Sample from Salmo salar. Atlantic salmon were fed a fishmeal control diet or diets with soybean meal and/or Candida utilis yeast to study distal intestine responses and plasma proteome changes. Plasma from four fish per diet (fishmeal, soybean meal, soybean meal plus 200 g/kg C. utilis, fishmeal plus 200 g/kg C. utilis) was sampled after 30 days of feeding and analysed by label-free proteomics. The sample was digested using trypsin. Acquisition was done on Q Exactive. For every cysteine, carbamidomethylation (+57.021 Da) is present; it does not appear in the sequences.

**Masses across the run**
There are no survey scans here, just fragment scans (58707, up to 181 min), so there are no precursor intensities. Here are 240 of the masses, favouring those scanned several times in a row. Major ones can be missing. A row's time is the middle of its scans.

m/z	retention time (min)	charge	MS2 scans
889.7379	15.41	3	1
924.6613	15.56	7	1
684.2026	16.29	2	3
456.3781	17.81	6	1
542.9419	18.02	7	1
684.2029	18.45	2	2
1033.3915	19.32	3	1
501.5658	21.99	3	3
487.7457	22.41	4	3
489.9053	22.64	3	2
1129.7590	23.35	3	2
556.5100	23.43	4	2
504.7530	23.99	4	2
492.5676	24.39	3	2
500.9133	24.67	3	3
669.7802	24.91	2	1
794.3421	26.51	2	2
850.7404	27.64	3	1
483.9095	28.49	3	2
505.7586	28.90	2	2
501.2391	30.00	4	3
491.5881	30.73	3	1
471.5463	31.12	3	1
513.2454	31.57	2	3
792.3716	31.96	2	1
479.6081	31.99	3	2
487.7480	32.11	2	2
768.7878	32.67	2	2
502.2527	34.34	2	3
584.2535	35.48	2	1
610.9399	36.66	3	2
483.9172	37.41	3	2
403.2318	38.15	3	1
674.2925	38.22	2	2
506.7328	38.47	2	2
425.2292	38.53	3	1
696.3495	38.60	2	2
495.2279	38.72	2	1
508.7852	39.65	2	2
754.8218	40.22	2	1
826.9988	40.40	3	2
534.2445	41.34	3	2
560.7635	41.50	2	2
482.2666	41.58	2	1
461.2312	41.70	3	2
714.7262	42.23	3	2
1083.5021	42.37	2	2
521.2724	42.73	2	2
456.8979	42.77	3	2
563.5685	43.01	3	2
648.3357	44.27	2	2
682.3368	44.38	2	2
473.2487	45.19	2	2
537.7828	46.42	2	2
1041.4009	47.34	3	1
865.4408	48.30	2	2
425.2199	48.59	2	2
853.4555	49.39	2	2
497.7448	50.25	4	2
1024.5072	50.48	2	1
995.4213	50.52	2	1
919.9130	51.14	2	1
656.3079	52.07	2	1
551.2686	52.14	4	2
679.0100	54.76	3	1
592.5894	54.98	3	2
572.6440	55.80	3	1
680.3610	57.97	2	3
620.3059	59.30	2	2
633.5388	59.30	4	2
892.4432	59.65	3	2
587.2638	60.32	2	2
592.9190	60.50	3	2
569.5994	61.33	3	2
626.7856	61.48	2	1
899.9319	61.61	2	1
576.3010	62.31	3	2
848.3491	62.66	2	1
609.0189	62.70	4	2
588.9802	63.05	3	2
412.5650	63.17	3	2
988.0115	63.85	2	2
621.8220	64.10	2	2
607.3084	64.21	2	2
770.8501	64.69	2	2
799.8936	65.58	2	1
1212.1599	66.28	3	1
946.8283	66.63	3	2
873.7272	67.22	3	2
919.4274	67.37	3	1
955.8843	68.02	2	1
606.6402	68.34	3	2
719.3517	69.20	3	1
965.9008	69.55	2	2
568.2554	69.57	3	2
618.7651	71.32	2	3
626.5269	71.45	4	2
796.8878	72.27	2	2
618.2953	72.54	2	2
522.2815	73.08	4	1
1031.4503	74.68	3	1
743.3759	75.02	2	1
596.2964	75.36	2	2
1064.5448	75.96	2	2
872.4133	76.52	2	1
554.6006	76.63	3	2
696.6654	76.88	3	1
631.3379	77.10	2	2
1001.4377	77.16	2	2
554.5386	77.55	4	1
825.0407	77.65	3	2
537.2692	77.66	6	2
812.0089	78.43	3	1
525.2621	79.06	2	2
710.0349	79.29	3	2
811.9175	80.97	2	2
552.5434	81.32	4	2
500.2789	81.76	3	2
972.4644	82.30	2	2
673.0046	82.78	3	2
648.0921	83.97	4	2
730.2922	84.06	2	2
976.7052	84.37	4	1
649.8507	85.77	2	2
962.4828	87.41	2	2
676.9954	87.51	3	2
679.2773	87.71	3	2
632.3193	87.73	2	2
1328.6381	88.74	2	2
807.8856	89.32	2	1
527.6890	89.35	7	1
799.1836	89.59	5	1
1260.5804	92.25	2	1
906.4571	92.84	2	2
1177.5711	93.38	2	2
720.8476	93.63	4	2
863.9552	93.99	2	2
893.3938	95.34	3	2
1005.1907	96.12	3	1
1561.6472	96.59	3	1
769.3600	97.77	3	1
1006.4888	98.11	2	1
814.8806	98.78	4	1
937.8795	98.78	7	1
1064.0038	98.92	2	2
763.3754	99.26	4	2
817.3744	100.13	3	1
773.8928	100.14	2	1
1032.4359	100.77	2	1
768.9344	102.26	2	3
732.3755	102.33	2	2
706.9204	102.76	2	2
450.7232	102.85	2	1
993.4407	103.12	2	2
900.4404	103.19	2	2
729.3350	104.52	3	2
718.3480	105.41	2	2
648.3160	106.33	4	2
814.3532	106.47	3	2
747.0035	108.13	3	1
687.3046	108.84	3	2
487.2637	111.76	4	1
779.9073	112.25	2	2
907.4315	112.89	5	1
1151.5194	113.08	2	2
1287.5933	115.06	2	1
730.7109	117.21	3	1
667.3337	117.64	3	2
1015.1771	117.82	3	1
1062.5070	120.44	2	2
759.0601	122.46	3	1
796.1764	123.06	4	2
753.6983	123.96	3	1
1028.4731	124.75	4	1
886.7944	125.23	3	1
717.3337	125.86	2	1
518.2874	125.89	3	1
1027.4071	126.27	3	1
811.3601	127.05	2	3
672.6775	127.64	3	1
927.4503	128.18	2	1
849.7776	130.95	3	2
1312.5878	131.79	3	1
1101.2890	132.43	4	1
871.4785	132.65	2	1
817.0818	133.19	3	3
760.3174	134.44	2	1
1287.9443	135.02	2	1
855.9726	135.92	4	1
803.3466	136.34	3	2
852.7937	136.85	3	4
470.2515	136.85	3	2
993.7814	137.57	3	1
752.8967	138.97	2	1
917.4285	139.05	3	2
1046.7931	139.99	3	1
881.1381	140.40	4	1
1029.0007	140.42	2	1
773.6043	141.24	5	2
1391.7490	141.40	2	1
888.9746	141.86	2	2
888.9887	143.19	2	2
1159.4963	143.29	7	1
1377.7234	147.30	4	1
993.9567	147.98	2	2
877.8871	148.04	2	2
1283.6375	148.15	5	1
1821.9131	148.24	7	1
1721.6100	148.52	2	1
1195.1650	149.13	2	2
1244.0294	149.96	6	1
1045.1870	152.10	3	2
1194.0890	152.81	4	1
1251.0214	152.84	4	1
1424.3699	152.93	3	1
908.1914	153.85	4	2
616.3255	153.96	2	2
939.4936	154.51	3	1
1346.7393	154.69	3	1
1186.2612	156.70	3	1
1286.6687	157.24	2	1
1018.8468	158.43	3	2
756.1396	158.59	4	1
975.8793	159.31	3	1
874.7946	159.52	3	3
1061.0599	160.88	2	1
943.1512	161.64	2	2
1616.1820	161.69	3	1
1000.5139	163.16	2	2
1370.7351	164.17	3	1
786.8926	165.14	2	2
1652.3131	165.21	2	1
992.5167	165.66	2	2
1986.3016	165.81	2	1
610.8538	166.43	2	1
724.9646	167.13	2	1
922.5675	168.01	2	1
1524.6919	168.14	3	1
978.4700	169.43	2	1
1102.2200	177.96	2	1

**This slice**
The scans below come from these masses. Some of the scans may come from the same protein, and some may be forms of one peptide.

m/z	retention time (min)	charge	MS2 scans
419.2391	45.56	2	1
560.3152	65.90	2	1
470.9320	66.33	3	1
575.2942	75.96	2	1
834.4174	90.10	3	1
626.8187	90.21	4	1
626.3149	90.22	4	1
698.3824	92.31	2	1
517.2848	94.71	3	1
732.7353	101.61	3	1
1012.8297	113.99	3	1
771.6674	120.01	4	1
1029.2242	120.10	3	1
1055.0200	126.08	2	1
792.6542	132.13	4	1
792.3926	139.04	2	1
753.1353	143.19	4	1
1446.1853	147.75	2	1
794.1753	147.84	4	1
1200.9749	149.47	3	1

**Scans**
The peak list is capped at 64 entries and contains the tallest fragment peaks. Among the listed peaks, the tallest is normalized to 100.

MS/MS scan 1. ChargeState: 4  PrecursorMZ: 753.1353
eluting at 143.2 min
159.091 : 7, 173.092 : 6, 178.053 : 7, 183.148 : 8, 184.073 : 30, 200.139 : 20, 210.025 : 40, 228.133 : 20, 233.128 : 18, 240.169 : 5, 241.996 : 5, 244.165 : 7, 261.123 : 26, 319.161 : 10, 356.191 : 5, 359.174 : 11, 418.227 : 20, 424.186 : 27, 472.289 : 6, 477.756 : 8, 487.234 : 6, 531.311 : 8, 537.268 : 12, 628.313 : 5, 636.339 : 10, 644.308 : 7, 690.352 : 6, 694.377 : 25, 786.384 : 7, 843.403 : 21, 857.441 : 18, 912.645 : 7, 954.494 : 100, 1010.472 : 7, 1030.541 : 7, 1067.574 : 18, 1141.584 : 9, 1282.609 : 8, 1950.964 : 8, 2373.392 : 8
Labelled peaks: y3+ = 319.16, y4+ = 418.23, y5+ = 531.31, y6+ = 694.38, y7+ = 857.44, y8+ = 954.49, y8++ = 477.76, y9+ = 1067.57, b2+ = 228.13, b3+ = 359.17, b4+ = 487.23, b7+ = 786.38, b8+ = 843.40, a2+ = 200.14, internal-AT = 173.09, internal-PY-CO = 233.13, internal-PY = 261.12, internal-GLGQ = 356.19, internal-PYY = 424.19, internal-IPYY = 537.27, internal-PYYLV = 636.34
Peptide call: NLMQIDAGLGQVVATDTSQIPYYLVGDK (0.90)

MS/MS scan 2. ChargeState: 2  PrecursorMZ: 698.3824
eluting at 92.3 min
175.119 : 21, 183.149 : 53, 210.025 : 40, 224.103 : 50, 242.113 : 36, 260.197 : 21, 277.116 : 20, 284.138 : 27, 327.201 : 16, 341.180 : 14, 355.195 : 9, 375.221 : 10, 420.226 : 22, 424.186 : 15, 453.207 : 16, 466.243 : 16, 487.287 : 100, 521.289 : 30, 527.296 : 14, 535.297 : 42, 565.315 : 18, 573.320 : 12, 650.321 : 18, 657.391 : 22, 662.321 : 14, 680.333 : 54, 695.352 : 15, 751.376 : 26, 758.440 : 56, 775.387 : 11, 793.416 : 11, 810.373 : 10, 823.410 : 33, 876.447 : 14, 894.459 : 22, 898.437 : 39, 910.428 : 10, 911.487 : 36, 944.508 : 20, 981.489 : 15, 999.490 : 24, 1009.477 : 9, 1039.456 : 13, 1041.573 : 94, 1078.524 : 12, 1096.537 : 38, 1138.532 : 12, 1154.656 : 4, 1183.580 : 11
Labelled peaks: y5+ = 487.29, y7+ = 657.39, y8+ = 758.44, y10+ = 1041.57, y10++ = 521.29, y11+ = 1154.66, b3+ = 242.11, b4+ = 355.20, b3-H2O+ = 224.10, a4+ = 327.20, internal-PGSV = 341.18
Peptide call: GSPLPWTGLPGSVK (0.90)

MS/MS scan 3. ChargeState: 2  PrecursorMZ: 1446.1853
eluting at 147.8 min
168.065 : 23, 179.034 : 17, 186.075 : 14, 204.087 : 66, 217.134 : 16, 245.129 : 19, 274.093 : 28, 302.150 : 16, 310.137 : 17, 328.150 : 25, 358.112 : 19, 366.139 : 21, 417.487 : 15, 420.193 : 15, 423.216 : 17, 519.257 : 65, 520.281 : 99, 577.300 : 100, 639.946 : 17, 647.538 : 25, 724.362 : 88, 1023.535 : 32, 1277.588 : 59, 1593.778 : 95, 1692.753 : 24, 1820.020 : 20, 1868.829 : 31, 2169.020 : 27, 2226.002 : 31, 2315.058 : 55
Labelled peaks: y3+ = 423.22, y4+ = 520.28, y5+ = 577.30, y6+ = 724.36, y8+ = 1023.54, y13+ = 1593.78, b17+ = 1868.83, b20+ = 2315.06, b5-H2O+ = 519.26, internal-PF-CO = 217.13, internal-PF = 245.13, internal-FGP = 302.15, internal-PTE-H2O = 310.14, internal-PTE = 328.15
Peptide call: [-17.0265]-QLNPTETGEMVDGDRLEWLFGPFEK (0.90)

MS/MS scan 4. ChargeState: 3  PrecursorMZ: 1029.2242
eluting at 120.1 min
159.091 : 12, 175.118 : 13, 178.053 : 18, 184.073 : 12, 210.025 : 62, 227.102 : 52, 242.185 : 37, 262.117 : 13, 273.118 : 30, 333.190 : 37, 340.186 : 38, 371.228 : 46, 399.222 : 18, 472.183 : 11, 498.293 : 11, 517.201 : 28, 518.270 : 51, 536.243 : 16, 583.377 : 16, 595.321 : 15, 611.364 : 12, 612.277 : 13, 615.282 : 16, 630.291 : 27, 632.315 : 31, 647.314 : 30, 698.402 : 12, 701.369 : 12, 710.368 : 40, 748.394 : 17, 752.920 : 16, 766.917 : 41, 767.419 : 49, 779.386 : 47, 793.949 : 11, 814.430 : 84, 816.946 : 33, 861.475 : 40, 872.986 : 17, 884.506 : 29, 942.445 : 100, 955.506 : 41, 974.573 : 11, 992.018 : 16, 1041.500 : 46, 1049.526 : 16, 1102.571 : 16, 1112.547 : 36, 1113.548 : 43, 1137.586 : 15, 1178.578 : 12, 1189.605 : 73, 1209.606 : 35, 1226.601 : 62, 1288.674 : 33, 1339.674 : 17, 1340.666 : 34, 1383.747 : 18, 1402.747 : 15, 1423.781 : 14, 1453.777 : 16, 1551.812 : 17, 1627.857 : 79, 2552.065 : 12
Labelled peaks: y2+ = 333.19, y4+ = 518.27, y5+ = 632.32, y6+ = 779.39, y7+ = 942.45, y8+ = 1041.50, y9+ = 1112.55, y10+ = 1226.60, y11+ = 1339.67, y13+ = 1551.81, b2+ = 242.19, b3+ = 371.23, b5+ = 583.38, b6+ = 698.40, b8+ = 884.51, b11++ = 595.32, b13++ = 710.37, b14++ = 766.92, b16++ = 872.99, y5-NH3+ = 615.28, b7-H2O+ = 767.42, b13-H2O++ = 701.37, internal-FN = 262.12, internal-PAHTE = 536.24, imm W = 159.09, y9+ isotope = 1113.55
Peptide call: IKELVDSVPAHTELVLLNAVYFNGQWK isolated at M+2 (0.99)

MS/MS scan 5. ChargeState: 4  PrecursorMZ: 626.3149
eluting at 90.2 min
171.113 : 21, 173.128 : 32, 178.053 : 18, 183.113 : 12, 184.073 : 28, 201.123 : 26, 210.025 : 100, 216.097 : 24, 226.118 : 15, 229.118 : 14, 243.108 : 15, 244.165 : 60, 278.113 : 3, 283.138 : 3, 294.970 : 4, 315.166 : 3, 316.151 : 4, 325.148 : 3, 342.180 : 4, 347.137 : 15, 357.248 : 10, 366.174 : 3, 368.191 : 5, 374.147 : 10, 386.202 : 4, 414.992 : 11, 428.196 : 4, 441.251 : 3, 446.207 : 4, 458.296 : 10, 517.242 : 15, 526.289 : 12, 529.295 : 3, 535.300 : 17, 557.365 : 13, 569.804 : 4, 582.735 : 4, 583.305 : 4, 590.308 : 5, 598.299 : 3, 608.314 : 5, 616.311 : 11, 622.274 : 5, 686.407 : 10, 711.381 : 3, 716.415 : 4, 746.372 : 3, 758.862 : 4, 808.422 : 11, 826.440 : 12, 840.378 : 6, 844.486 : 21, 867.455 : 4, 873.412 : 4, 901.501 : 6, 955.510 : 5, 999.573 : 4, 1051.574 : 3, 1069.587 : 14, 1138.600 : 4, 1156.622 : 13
Labelled peaks: y2+ = 244.17, y3+ = 357.25, y4+ = 458.30, y5+ = 557.37, y6+ = 686.41, y10+ = 1069.59, y10++ = 535.30, y11+ = 1156.62, b2+ = 171.11, b4+ = 386.20, b5+ = 517.24, b6+ = 616.31, b8+ = 873.41, y9-NH3+ = 955.51, y10-H2O+ = 1051.57, y10-H2O++ = 526.29, y11-H2O+ = 1138.60, y11-H2O++ = 569.80, b4-H2O+ = 368.19, b6-H2O+ = 598.30, internal-PQG = 283.14, internal-VSQ = 315.17, internal-NQV = 342.18, internal-SQM = 347.14, internal-QMN = 374.15, internal-VSQM = 446.21
Peptide call: AVSQMVEQMNQVSPQGTEVTLPK isolated at M+1 (0.95)

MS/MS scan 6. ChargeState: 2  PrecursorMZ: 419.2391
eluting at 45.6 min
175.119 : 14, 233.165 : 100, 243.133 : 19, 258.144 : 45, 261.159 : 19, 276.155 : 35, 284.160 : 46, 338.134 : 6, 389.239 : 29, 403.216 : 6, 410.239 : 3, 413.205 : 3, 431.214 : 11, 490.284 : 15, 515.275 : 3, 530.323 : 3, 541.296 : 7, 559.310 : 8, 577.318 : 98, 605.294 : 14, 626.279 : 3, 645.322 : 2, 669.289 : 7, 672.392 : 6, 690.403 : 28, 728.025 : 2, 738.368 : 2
Labelled peaks: y2+ = 276.16, y3+ = 389.24, y4+ = 490.28, y5+ = 577.32, y6+ = 690.40, b2+ = 261.16, y2-H2O+ = 258.14, y5-H2O+ = 559.31, y6-H2O+ = 672.39, a2+ = 233.17, internal-LE = 243.13, internal-STLE = 431.21
Peptide call: FLSTLEK (0.99)

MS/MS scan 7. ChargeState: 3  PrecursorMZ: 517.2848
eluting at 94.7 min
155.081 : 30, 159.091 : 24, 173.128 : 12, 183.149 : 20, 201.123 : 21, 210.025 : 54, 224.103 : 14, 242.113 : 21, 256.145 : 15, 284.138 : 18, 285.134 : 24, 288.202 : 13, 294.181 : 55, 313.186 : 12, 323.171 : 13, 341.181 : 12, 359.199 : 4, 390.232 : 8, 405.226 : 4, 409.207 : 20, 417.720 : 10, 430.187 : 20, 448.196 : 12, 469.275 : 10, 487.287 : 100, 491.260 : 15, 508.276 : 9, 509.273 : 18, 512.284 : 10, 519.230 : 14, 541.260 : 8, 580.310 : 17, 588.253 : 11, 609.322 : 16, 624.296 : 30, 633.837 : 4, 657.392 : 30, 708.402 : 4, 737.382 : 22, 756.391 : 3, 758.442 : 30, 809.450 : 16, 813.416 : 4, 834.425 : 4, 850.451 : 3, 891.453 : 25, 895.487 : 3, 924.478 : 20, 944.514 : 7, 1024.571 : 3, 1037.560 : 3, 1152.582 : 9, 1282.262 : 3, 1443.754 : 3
Compared with scan 2, this peptide measures about 154.08 Da heavier. Shared peaks include scan 2's y5+, y7+ and y8+. Shifted by that mass: that scan's b4+ to 509.27 (b6+ here).
Labelled peaks: y4+ = 390.23, y5+ = 487.29, y7+ = 657.39, y8+ = 758.44, y9+ = 944.51, b2+ = 155.08, b6+ = 509.27, y5-H2O+ = 469.28, y10-H2O++ = 512.28, b6-H2O+ = 491.26, internal-PGS-H2O = 224.10, internal-PGS = 242.11, internal-PGSV = 341.18, imm W = 159.09
Peptide call: GPGSPLPWTGLPGSVK (0.90)
Apparently also in the isolation window: HFYASEGFTVDFK (3+), giving b2+ = 285.13, y2+ = 294.18, y3+ = 409.21, b3+ = 448.20, y4+ = 508.28, y5+ = 609.32, y6+ = 756.39, y7+ = 813.42

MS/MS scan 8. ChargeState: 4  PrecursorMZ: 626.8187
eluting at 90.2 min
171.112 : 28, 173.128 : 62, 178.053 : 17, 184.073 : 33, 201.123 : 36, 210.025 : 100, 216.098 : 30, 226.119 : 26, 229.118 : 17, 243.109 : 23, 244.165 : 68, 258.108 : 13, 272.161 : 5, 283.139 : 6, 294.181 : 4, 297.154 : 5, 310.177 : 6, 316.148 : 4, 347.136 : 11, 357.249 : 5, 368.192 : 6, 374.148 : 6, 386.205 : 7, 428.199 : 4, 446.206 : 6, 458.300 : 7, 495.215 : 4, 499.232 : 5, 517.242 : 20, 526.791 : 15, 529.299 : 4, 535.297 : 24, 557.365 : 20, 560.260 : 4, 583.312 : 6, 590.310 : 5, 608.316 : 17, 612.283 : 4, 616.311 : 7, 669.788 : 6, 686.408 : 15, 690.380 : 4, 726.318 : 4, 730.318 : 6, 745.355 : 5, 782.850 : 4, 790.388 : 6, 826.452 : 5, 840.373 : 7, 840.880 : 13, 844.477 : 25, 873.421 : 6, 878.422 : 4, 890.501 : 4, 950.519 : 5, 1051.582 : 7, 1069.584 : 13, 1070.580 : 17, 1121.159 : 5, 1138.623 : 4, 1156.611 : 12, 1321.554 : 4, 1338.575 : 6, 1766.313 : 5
Labelled peaks: y2+ = 244.17, y3+ = 357.25, y4+ = 458.30, y5+ = 557.37, y6+ = 686.41, y8+ = 844.48, y10+ = 1069.58, y10++ = 535.30, y11+ = 1156.61, b2+ = 171.11, b4+ = 386.21, b5+ = 517.24, b6+ = 616.31, b7+ = 745.36, b8+ = 873.42, y10-H2O+ = 1051.58, b4-H2O+ = 368.19, b5-H2O+ = 499.23, internal-PQG = 283.14, internal-SQM = 347.14, internal-QMN = 374.15, internal-VSQM = 446.21, y10+ isotope = 1070.58
Peptide call: AVSQMVEQMNQVSPQGTEVTLPK isolated at M+3 (0.95)

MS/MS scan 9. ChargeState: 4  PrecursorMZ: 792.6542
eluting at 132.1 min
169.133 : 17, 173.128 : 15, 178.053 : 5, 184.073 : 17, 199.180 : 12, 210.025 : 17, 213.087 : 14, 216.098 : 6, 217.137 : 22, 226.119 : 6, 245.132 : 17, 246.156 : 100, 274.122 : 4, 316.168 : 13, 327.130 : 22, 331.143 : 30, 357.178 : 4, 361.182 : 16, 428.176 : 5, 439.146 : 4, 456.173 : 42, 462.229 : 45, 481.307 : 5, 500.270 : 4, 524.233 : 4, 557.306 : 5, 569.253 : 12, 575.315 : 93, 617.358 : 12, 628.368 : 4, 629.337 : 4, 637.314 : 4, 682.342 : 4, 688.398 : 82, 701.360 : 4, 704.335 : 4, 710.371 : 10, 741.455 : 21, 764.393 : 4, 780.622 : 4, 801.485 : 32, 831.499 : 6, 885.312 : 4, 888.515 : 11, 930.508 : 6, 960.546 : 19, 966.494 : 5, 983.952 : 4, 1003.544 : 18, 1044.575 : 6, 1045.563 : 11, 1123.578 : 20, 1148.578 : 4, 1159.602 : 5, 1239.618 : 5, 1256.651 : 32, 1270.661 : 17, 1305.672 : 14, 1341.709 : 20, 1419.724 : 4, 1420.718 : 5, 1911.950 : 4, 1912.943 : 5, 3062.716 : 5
Labelled peaks: y2+ = 246.16, y3+ = 361.18, y4+ = 462.23, y5+ = 575.32, y6+ = 688.40, y7+ = 801.49, y8+ = 930.51, y9+ = 1044.58, y10+ = 1159.60, y11+ = 1256.65, y12+ = 1419.72, y12++ = 710.37, b6+ = 628.37, b7+ = 741.46, b8+ = 888.52, b9+ = 1003.54, b12+ = 1305.67, b17+ = 1911.95, y5-H2O+ = 557.31, y11-NH3+ = 1239.62, b5-H2O+ = 481.31, b13-NH3++ = 701.36, internal-PD = 213.09, internal-TN = 216.10, internal-LC = 274.12, internal-PDN = 327.13, internal-LCG = 331.14, internal-NEL = 357.18, internal-PDNE = 456.17, internal-PDNEL = 569.25, internal-PDNELL = 682.34, y12+ isotope = 1420.72, b17+ isotope = 1912.94
Peptide call: KIGLSELFDSTNLCGLYPDNELLLTDAR (0.99)

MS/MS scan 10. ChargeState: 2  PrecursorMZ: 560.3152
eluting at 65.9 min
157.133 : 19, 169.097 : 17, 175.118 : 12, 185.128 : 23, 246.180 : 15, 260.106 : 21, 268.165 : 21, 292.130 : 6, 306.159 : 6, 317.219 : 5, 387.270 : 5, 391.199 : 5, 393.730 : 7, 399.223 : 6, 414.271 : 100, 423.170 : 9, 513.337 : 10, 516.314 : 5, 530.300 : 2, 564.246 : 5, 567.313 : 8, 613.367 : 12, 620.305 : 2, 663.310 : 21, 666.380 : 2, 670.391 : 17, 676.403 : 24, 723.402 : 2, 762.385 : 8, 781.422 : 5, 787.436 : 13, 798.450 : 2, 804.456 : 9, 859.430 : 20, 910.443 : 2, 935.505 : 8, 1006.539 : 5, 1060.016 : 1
Labelled peaks: y2+ = 246.18, y3+ = 317.22, y4+ = 414.27, y5+ = 513.34, y6+ = 676.40, y7+ = 804.46, y8+ = 935.51, y9+ = 1006.54, b2+ = 185.13, y7-NH3+ = 787.44, a2+ = 157.13, internal-PA = 169.10, internal-MQ = 260.11, internal-VPA = 268.17, internal-QY = 292.13, internal-QYV = 391.20, internal-MQY = 423.17
Peptide call: LAMQYVPAVK (0.99)

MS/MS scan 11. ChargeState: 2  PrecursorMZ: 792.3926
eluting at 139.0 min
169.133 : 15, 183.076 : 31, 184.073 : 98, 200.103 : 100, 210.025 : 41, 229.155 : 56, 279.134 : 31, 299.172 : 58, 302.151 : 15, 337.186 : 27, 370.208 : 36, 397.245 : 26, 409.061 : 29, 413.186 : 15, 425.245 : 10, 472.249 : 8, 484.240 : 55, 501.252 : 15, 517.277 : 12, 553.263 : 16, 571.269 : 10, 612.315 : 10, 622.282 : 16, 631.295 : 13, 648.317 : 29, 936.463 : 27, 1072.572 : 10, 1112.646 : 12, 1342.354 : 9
Labelled peaks: y9+ = 936.46, b2+ = 200.10, b3+ = 299.17, b4+ = 370.21, b5+ = 501.25, b6+ = 648.32, b2-NH3+ = 183.08, b6-NH3+ = 631.30, internal-VAM = 302.15, internal-PLSGE = 484.24, internal-PLSGES = 571.27
Peptide call: AQVAMFPLSGESSLF (0.90)

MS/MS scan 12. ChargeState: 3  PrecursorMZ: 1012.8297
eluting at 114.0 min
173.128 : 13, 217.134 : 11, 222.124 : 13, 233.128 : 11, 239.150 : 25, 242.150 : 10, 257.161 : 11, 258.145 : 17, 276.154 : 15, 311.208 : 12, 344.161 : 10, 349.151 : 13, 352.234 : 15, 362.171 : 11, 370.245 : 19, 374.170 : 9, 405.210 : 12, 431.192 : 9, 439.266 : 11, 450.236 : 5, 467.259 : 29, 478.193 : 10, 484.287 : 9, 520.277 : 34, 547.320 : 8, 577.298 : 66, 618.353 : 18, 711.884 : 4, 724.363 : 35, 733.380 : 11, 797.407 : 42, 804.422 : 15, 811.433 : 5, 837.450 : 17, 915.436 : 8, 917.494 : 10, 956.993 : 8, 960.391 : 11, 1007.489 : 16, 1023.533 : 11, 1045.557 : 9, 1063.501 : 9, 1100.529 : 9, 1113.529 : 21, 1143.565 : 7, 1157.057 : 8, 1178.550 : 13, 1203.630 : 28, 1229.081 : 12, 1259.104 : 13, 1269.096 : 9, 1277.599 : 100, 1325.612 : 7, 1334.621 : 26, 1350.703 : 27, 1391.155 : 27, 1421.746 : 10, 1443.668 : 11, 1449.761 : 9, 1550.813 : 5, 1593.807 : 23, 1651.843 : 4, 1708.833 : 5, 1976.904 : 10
Against scan 3, this peptide measures about 145.11 Da heavier. Shared peaks include that scan's y4+, y5+, y6+, y8+ and y13+.
Labelled peaks: y2+ = 276.15, y4+ = 520.28, y5+ = 577.30, y6+ = 724.36, y7+ = 837.45, y8+ = 1023.53, y11+ = 1421.75, y13+ = 1593.81, y13++ = 797.41, y14+ = 1708.83, y19++ = 1113.53, b2+ = 257.16, b3+ = 370.25, b4+ = 484.29, b7+ = 811.43, b13+ = 1443.67, b18++ = 1007.49, b19++ = 1100.53, b20++ = 1157.06, b22++ = 1259.10, y2-H2O+ = 258.15, y3-H2O+ = 405.21, y23-NH3++ = 1325.61, b2-H2O+ = 239.15, b3-H2O+ = 352.23, b4-NH3+ = 467.26, internal-QL = 242.15, internal-PFE = 374.17, internal-GPFE = 431.19
Peptide call: KQLNPTETGEMVDGDRLEWLFGPFEK (0.99)

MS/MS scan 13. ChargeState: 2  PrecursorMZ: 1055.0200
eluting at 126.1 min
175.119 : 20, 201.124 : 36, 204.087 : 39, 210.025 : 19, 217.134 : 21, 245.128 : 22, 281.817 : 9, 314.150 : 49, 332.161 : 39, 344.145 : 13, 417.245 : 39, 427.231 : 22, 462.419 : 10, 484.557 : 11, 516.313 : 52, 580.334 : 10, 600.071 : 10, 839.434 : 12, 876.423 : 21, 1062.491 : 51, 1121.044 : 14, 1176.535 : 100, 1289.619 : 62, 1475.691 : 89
Labelled peaks: y1+ = 175.12, y3+ = 417.25, y4+ = 516.31, y7+ = 876.42, y9+ = 1062.49, y10+ = 1176.54, y11+ = 1289.62, y12+ = 1475.69, internal-SI = 201.12, internal-PF-CO = 217.13, internal-PF = 245.13, internal-SPF-H2O = 314.15, internal-SPF = 332.16
Peptide call: TSPFSIWINGENMDVLER isolated at M+1 (0.90)

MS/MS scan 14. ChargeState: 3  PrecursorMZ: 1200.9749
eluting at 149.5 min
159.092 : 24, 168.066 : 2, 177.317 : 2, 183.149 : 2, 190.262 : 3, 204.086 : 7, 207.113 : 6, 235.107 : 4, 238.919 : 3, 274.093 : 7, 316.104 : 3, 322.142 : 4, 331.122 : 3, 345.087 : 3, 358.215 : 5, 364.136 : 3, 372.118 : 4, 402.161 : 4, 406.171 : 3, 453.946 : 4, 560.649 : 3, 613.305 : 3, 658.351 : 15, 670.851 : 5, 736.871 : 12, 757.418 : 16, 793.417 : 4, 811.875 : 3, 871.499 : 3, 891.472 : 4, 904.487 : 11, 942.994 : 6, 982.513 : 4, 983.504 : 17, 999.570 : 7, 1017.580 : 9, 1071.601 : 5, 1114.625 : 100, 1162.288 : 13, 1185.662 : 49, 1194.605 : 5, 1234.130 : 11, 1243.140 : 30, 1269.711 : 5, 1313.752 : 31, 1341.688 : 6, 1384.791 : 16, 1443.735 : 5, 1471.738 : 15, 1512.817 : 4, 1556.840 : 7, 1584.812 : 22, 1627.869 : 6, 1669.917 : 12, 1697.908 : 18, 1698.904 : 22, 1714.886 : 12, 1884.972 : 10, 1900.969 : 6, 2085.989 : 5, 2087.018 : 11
Labelled peaks: y6+ = 658.35, y7+ = 757.42, y8+ = 904.49, y9+ = 1017.58, y10+ = 1114.63, y11+ = 1185.66, y12+ = 1313.75, y13+ = 1384.79, y15+ = 1627.87, y16+ = 1714.89, y17+ = 1900.97, b2+ = 235.11, b3+ = 322.14, b9+ = 983.50, b12++ = 670.85, b13+ = 1471.74, b14+ = 1584.81, b15+ = 1697.91, y9-H2O+ = 999.57, y27-H2O++ = 1512.82, b22-NH3++ = 1234.13, a2+ = 207.11, a13+ = 1443.74, a15+ = 1669.92, internal-SDQ = 331.12, internal-PFL = 358.22, internal-SDQA = 402.16, imm W = 159.09, b15+ isotope = 1698.90
Peptide call: SFSSFSALRPFLMILWSDQAKAPLFVGRVTEP isolated at M+3 (0.99)

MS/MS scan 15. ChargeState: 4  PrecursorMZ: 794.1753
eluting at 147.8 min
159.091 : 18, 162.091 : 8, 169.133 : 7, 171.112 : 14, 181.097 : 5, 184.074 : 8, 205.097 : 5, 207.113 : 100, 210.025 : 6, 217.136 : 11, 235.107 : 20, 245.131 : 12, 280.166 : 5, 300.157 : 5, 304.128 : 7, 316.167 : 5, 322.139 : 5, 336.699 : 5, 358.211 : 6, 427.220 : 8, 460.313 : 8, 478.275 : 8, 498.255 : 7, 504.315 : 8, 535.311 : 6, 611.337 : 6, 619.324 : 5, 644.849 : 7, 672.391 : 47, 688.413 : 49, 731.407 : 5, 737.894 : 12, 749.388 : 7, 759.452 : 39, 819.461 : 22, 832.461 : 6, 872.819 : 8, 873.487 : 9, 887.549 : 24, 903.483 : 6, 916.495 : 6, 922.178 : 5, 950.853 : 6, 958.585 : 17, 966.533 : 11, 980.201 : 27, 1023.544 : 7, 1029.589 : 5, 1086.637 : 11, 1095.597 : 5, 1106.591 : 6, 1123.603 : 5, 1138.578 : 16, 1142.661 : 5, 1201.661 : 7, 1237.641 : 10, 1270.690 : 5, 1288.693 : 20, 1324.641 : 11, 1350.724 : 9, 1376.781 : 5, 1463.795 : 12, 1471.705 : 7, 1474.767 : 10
Labelled peaks: y4+ = 478.28, y6+ = 688.41, y7+ = 759.45, y8+ = 887.55, y9+ = 958.59, y10+ = 1086.64, y11+ = 1201.66, y12+ = 1288.69, y12++ = 644.85, y13+ = 1474.77, y13++ = 737.89, y16++ = 916.50, y16+++ = 611.34, y23+++ = 872.82, y25+++ = 950.85, b2+ = 235.11, b3+ = 322.14, y10-NH3++ = 535.31, y12-H2O+ = 1270.69, b3-H2O+ = 304.13, a2+ = 207.11, internal-LM-CO = 217.14, internal-LM = 245.13, internal-PFL = 358.21, imm W = 159.09
Peptide call: SFSSFSALRPFLMILWSDQAKAPLFVGR isolated at M+2 (0.90)

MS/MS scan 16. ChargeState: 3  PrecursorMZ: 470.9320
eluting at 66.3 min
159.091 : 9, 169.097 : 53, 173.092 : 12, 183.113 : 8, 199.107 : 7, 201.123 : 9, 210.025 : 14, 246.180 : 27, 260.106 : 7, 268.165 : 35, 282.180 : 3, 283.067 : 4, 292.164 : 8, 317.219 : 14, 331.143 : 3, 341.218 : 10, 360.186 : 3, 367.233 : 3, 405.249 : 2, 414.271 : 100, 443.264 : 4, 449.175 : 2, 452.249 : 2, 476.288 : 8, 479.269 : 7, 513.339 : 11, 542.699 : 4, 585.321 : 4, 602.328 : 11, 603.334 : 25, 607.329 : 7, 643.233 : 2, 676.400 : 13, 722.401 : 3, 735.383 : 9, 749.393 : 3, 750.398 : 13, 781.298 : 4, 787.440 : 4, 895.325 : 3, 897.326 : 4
Relative to scan 10, this peptide measures about 291.16 Da heavier. Recurring here: scan 10's y2+, y3+, y4+, y5+ and y6+. Moved by the same mass: that scan's b2+ to 476.29 (b4+ here).
Labelled peaks: y2+ = 246.18, y3+ = 317.22, y4+ = 414.27, y5+ = 513.34, y6+ = 676.40, b2+ = 292.16, b3+ = 405.25, b4+ = 476.29, b5+ = 607.33, b6+ = 735.38, y7-NH3+ = 787.44, internal-PA = 169.10, internal-MQ = 260.11, internal-VPA = 268.17, internal-AMQ = 331.14, internal-VPAV = 367.23
Peptide call: YKLAMQYVPAVK (0.99)

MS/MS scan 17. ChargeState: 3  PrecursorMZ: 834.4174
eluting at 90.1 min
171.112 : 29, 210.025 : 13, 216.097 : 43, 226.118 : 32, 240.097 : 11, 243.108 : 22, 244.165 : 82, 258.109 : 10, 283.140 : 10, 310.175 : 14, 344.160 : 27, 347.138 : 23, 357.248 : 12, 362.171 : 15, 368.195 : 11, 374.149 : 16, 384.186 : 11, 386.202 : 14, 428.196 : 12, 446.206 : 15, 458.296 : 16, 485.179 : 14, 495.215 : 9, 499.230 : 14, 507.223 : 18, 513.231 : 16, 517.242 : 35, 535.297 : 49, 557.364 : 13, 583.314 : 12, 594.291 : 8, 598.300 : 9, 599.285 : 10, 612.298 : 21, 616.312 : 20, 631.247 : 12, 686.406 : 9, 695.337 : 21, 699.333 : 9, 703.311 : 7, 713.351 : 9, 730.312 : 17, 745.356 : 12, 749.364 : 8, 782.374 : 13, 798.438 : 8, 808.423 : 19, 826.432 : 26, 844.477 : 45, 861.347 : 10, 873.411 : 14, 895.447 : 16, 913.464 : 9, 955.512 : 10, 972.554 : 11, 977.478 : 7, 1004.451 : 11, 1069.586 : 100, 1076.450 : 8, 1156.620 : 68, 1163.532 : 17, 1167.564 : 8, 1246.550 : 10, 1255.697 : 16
Labelled peaks: y2+ = 244.17, y3+ = 357.25, y4+ = 458.30, y5+ = 557.36, y6+ = 686.41, y8+ = 844.48, y10+ = 1069.59, y10++ = 535.30, y11+ = 1156.62, y12+ = 1255.70, b2+ = 171.11, b4+ = 386.20, b5+ = 517.24, b6+ = 616.31, b7+ = 745.36, b8+ = 873.41, b9+ = 1004.45, b11+ = 1246.55, y9-NH3+ = 955.51, b4-H2O+ = 368.20, b5-H2O+ = 499.23, b6-H2O+ = 598.30, b6-NH3+ = 599.29, internal-SQ = 216.10, internal-PQ = 226.12, internal-EQ-H2O = 240.10, internal-NQ = 243.11, internal-EQ = 258.11, internal-PQG = 283.14, internal-SQM = 347.14, internal-QMN = 374.15, internal-PQGT = 384.19, internal-VSQM = 446.21, internal-PQGTE = 513.23, internal-PQGTEV = 612.30
Peptide call: AVSQMVEQMNQVSPQGTEVTLPK (0.99)

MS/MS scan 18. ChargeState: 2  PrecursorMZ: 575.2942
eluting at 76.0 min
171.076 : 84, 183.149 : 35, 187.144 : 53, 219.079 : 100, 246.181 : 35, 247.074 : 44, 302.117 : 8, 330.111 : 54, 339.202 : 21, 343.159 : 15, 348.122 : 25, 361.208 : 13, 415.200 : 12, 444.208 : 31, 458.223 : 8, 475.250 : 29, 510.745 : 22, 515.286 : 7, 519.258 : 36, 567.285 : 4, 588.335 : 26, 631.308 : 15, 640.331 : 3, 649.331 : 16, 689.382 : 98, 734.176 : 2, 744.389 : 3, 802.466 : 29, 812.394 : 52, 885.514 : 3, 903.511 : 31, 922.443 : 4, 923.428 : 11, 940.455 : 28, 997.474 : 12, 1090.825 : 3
Labelled peaks: y2+ = 246.18, y3+ = 361.21, y4+ = 475.25, y5+ = 588.34, y6+ = 689.38, y7+ = 802.47, y8+ = 903.51, b2+ = 247.07, b3+ = 348.12, y4-NH3+ = 458.22, b3-H2O+ = 330.11, a2+ = 219.08, internal-LND = 343.16, internal-TLND = 444.21
Peptide call: DMTITLNDVK (0.99)

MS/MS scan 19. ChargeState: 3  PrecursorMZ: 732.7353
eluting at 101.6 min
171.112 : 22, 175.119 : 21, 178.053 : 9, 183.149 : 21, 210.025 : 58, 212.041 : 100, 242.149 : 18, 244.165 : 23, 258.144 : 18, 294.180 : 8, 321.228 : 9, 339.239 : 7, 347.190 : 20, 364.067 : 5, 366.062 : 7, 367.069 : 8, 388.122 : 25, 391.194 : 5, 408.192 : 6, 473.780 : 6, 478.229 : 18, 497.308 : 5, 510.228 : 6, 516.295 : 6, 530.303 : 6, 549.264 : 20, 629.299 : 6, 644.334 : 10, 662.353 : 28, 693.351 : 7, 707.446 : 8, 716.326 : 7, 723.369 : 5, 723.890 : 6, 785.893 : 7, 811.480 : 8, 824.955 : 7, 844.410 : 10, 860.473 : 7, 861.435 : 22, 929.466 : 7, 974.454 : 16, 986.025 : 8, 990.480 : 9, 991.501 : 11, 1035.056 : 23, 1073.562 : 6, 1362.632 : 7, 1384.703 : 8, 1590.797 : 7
Labelled peaks: y3+ = 347.19, y4+ = 478.23, y5+ = 549.26, y6+ = 662.35, y8+ = 861.44, y9+ = 990.48, y17++ = 929.47, y18++ = 986.03, b3+ = 339.24, b5+ = 497.31, b7+ = 707.45, y2-H2O+ = 258.14, y6-H2O+ = 644.33, y8-NH3+ = 844.41, b3-H2O+ = 321.23, b9-H2O++ = 473.78, b13-NH3++ = 723.89
Peptide call: KPLTGPLKEELEQALAMAEK (0.99)

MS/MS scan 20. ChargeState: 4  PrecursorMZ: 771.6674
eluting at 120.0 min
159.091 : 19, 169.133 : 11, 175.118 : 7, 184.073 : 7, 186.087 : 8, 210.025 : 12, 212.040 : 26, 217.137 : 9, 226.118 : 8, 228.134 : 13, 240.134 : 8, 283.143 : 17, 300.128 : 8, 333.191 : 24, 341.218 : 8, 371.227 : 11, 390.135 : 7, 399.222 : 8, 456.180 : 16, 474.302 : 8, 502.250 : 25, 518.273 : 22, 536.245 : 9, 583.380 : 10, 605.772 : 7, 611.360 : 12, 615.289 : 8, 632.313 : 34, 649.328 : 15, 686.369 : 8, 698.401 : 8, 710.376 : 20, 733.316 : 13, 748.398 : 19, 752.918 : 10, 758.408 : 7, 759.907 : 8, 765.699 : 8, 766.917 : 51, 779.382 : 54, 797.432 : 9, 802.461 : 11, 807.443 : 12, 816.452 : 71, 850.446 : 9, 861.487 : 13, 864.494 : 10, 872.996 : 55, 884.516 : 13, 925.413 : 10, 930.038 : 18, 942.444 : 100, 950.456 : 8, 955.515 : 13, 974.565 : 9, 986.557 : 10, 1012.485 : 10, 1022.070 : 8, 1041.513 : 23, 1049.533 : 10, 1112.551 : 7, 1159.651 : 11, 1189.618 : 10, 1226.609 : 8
Labelled peaks: y2+ = 333.19, y4+ = 518.27, y5+ = 632.31, y6+ = 779.38, y7+ = 942.44, y8+ = 1041.51, y9+ = 1112.55, b3+ = 371.23, b5+ = 583.38, b6+ = 698.40, b13++ = 710.38, b14++ = 766.92, b15++ = 816.45, b16++ = 873.00, b18++ = 986.56, b19++ = 1022.07, y5-NH3+ = 615.29, y7-NH3+ = 925.41, b14-NH3++ = 758.41, b15-H2O++ = 807.44, internal-NA = 186.09, internal-LN = 228.13, internal-NGQ = 300.13, internal-LLN = 341.22, internal-PAHTE = 536.25, internal-PAHTEL = 649.33, imm W = 159.09
Peptide call: IKELVDSVPAHTELVLLNAVYFNGQWK (0.99)

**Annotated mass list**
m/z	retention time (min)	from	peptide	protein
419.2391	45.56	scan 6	FLSTLEK	CLUS
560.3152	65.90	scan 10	LAMQYVPAVK	Plasma protease C1 inhibitor (A0A1S3RGH0)
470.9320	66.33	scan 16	YKLAMQYVPAVK	Plasma protease C1 inhibitor (A0A1S3RGH0)
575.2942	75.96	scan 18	DMTITLNDVK	Plasma protease C1 inhibitor (A0A1S3RGH0)
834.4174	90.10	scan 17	AVSQMVEQMNQVSPQGTEVTLPK	Plasma protease C1 inhibitor (A0A1S3RGH0)
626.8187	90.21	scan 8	AVSQMVEQMNQVSPQGTEVTLPK isolated at M+3	Plasma protease C1 inhibitor (A0A1S3RGH0)
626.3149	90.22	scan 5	AVSQMVEQMNQVSPQGTEVTLPK isolated at M+1	Plasma protease C1 inhibitor (A0A1S3RGH0)
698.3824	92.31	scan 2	GSPLPWTGLPGSVK	a variant or close relative of fel
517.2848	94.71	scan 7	GPGSPLPWTGLPGSVK	a variant or close relative of fel
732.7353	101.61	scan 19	KPLTGPLKEELEQALAMAEK	CLUS
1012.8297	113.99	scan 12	KQLNPTETGEMVDGDRLEWLFGPFEK	Plasma protease C1 inhibitor (A0A1S3RGH0)
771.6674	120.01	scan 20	IKELVDSVPAHTELVLLNAVYFNGQWK	Plasma protease C1 inhibitor (A0A1S3RGH0)
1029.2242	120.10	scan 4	IKELVDSVPAHTELVLLNAVYFNGQWK isolated at M+2	Plasma protease C1 inhibitor (A0A1S3RGH0)
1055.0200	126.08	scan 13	TSPFSIWINGENMDVLER isolated at M+1	CLUS
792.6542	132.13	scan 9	KIGLSELFDSTNLCGLYPDNELLLTDAR	Plasma protease C1 inhibitor (A0A1S3RGH0)
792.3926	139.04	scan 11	AQVAMFPLSGESSLF	Plasma protease C1 inhibitor (A0A1S3RGH0)
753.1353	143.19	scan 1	NLMQIDAGLGQVVATDTSQIPYYLVGDK	fel
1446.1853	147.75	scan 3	[-17.0265]-QLNPTETGEMVDGDRLEWLFGPFEK	Plasma protease C1 inhibitor (A0A1S3RGH0)
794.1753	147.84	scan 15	SFSSFSALRPFLMILWSDQAKAPLFVGR isolated at M+2	Plasma protease C1 inhibitor (A0A1S3RGH0)
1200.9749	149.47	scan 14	SFSSFSALRPFLMILWSDQAKAPLFVGRVTEP isolated at M+3	Plasma protease C1 inhibitor (A0A1S3RGH0)

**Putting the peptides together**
- Scans 1, 2 and 7: 3 peptides of Fish-egg lectin isoform X1 (fel, A0ABM3F1X3) or of its close relatives.
- Scans 3, 4, 5, 8, 9, 10, 11, 12, 14, 15, 16, 17, 18 and 20: 11 peptides of Plasma protease C1 inhibitor (LOC106602690, A0A1S3RGH0). These scans cover residues 156-191, 386-412, 442-468, 491-513, 528-555 and 580-611 of its 611 residues.
- Scans 6, 13 and 19: 3 peptides of Clusterin (CLUS, C0H9Y2). These scans cover residues 68-74, 145-162 and 336-355 of its 468 residues.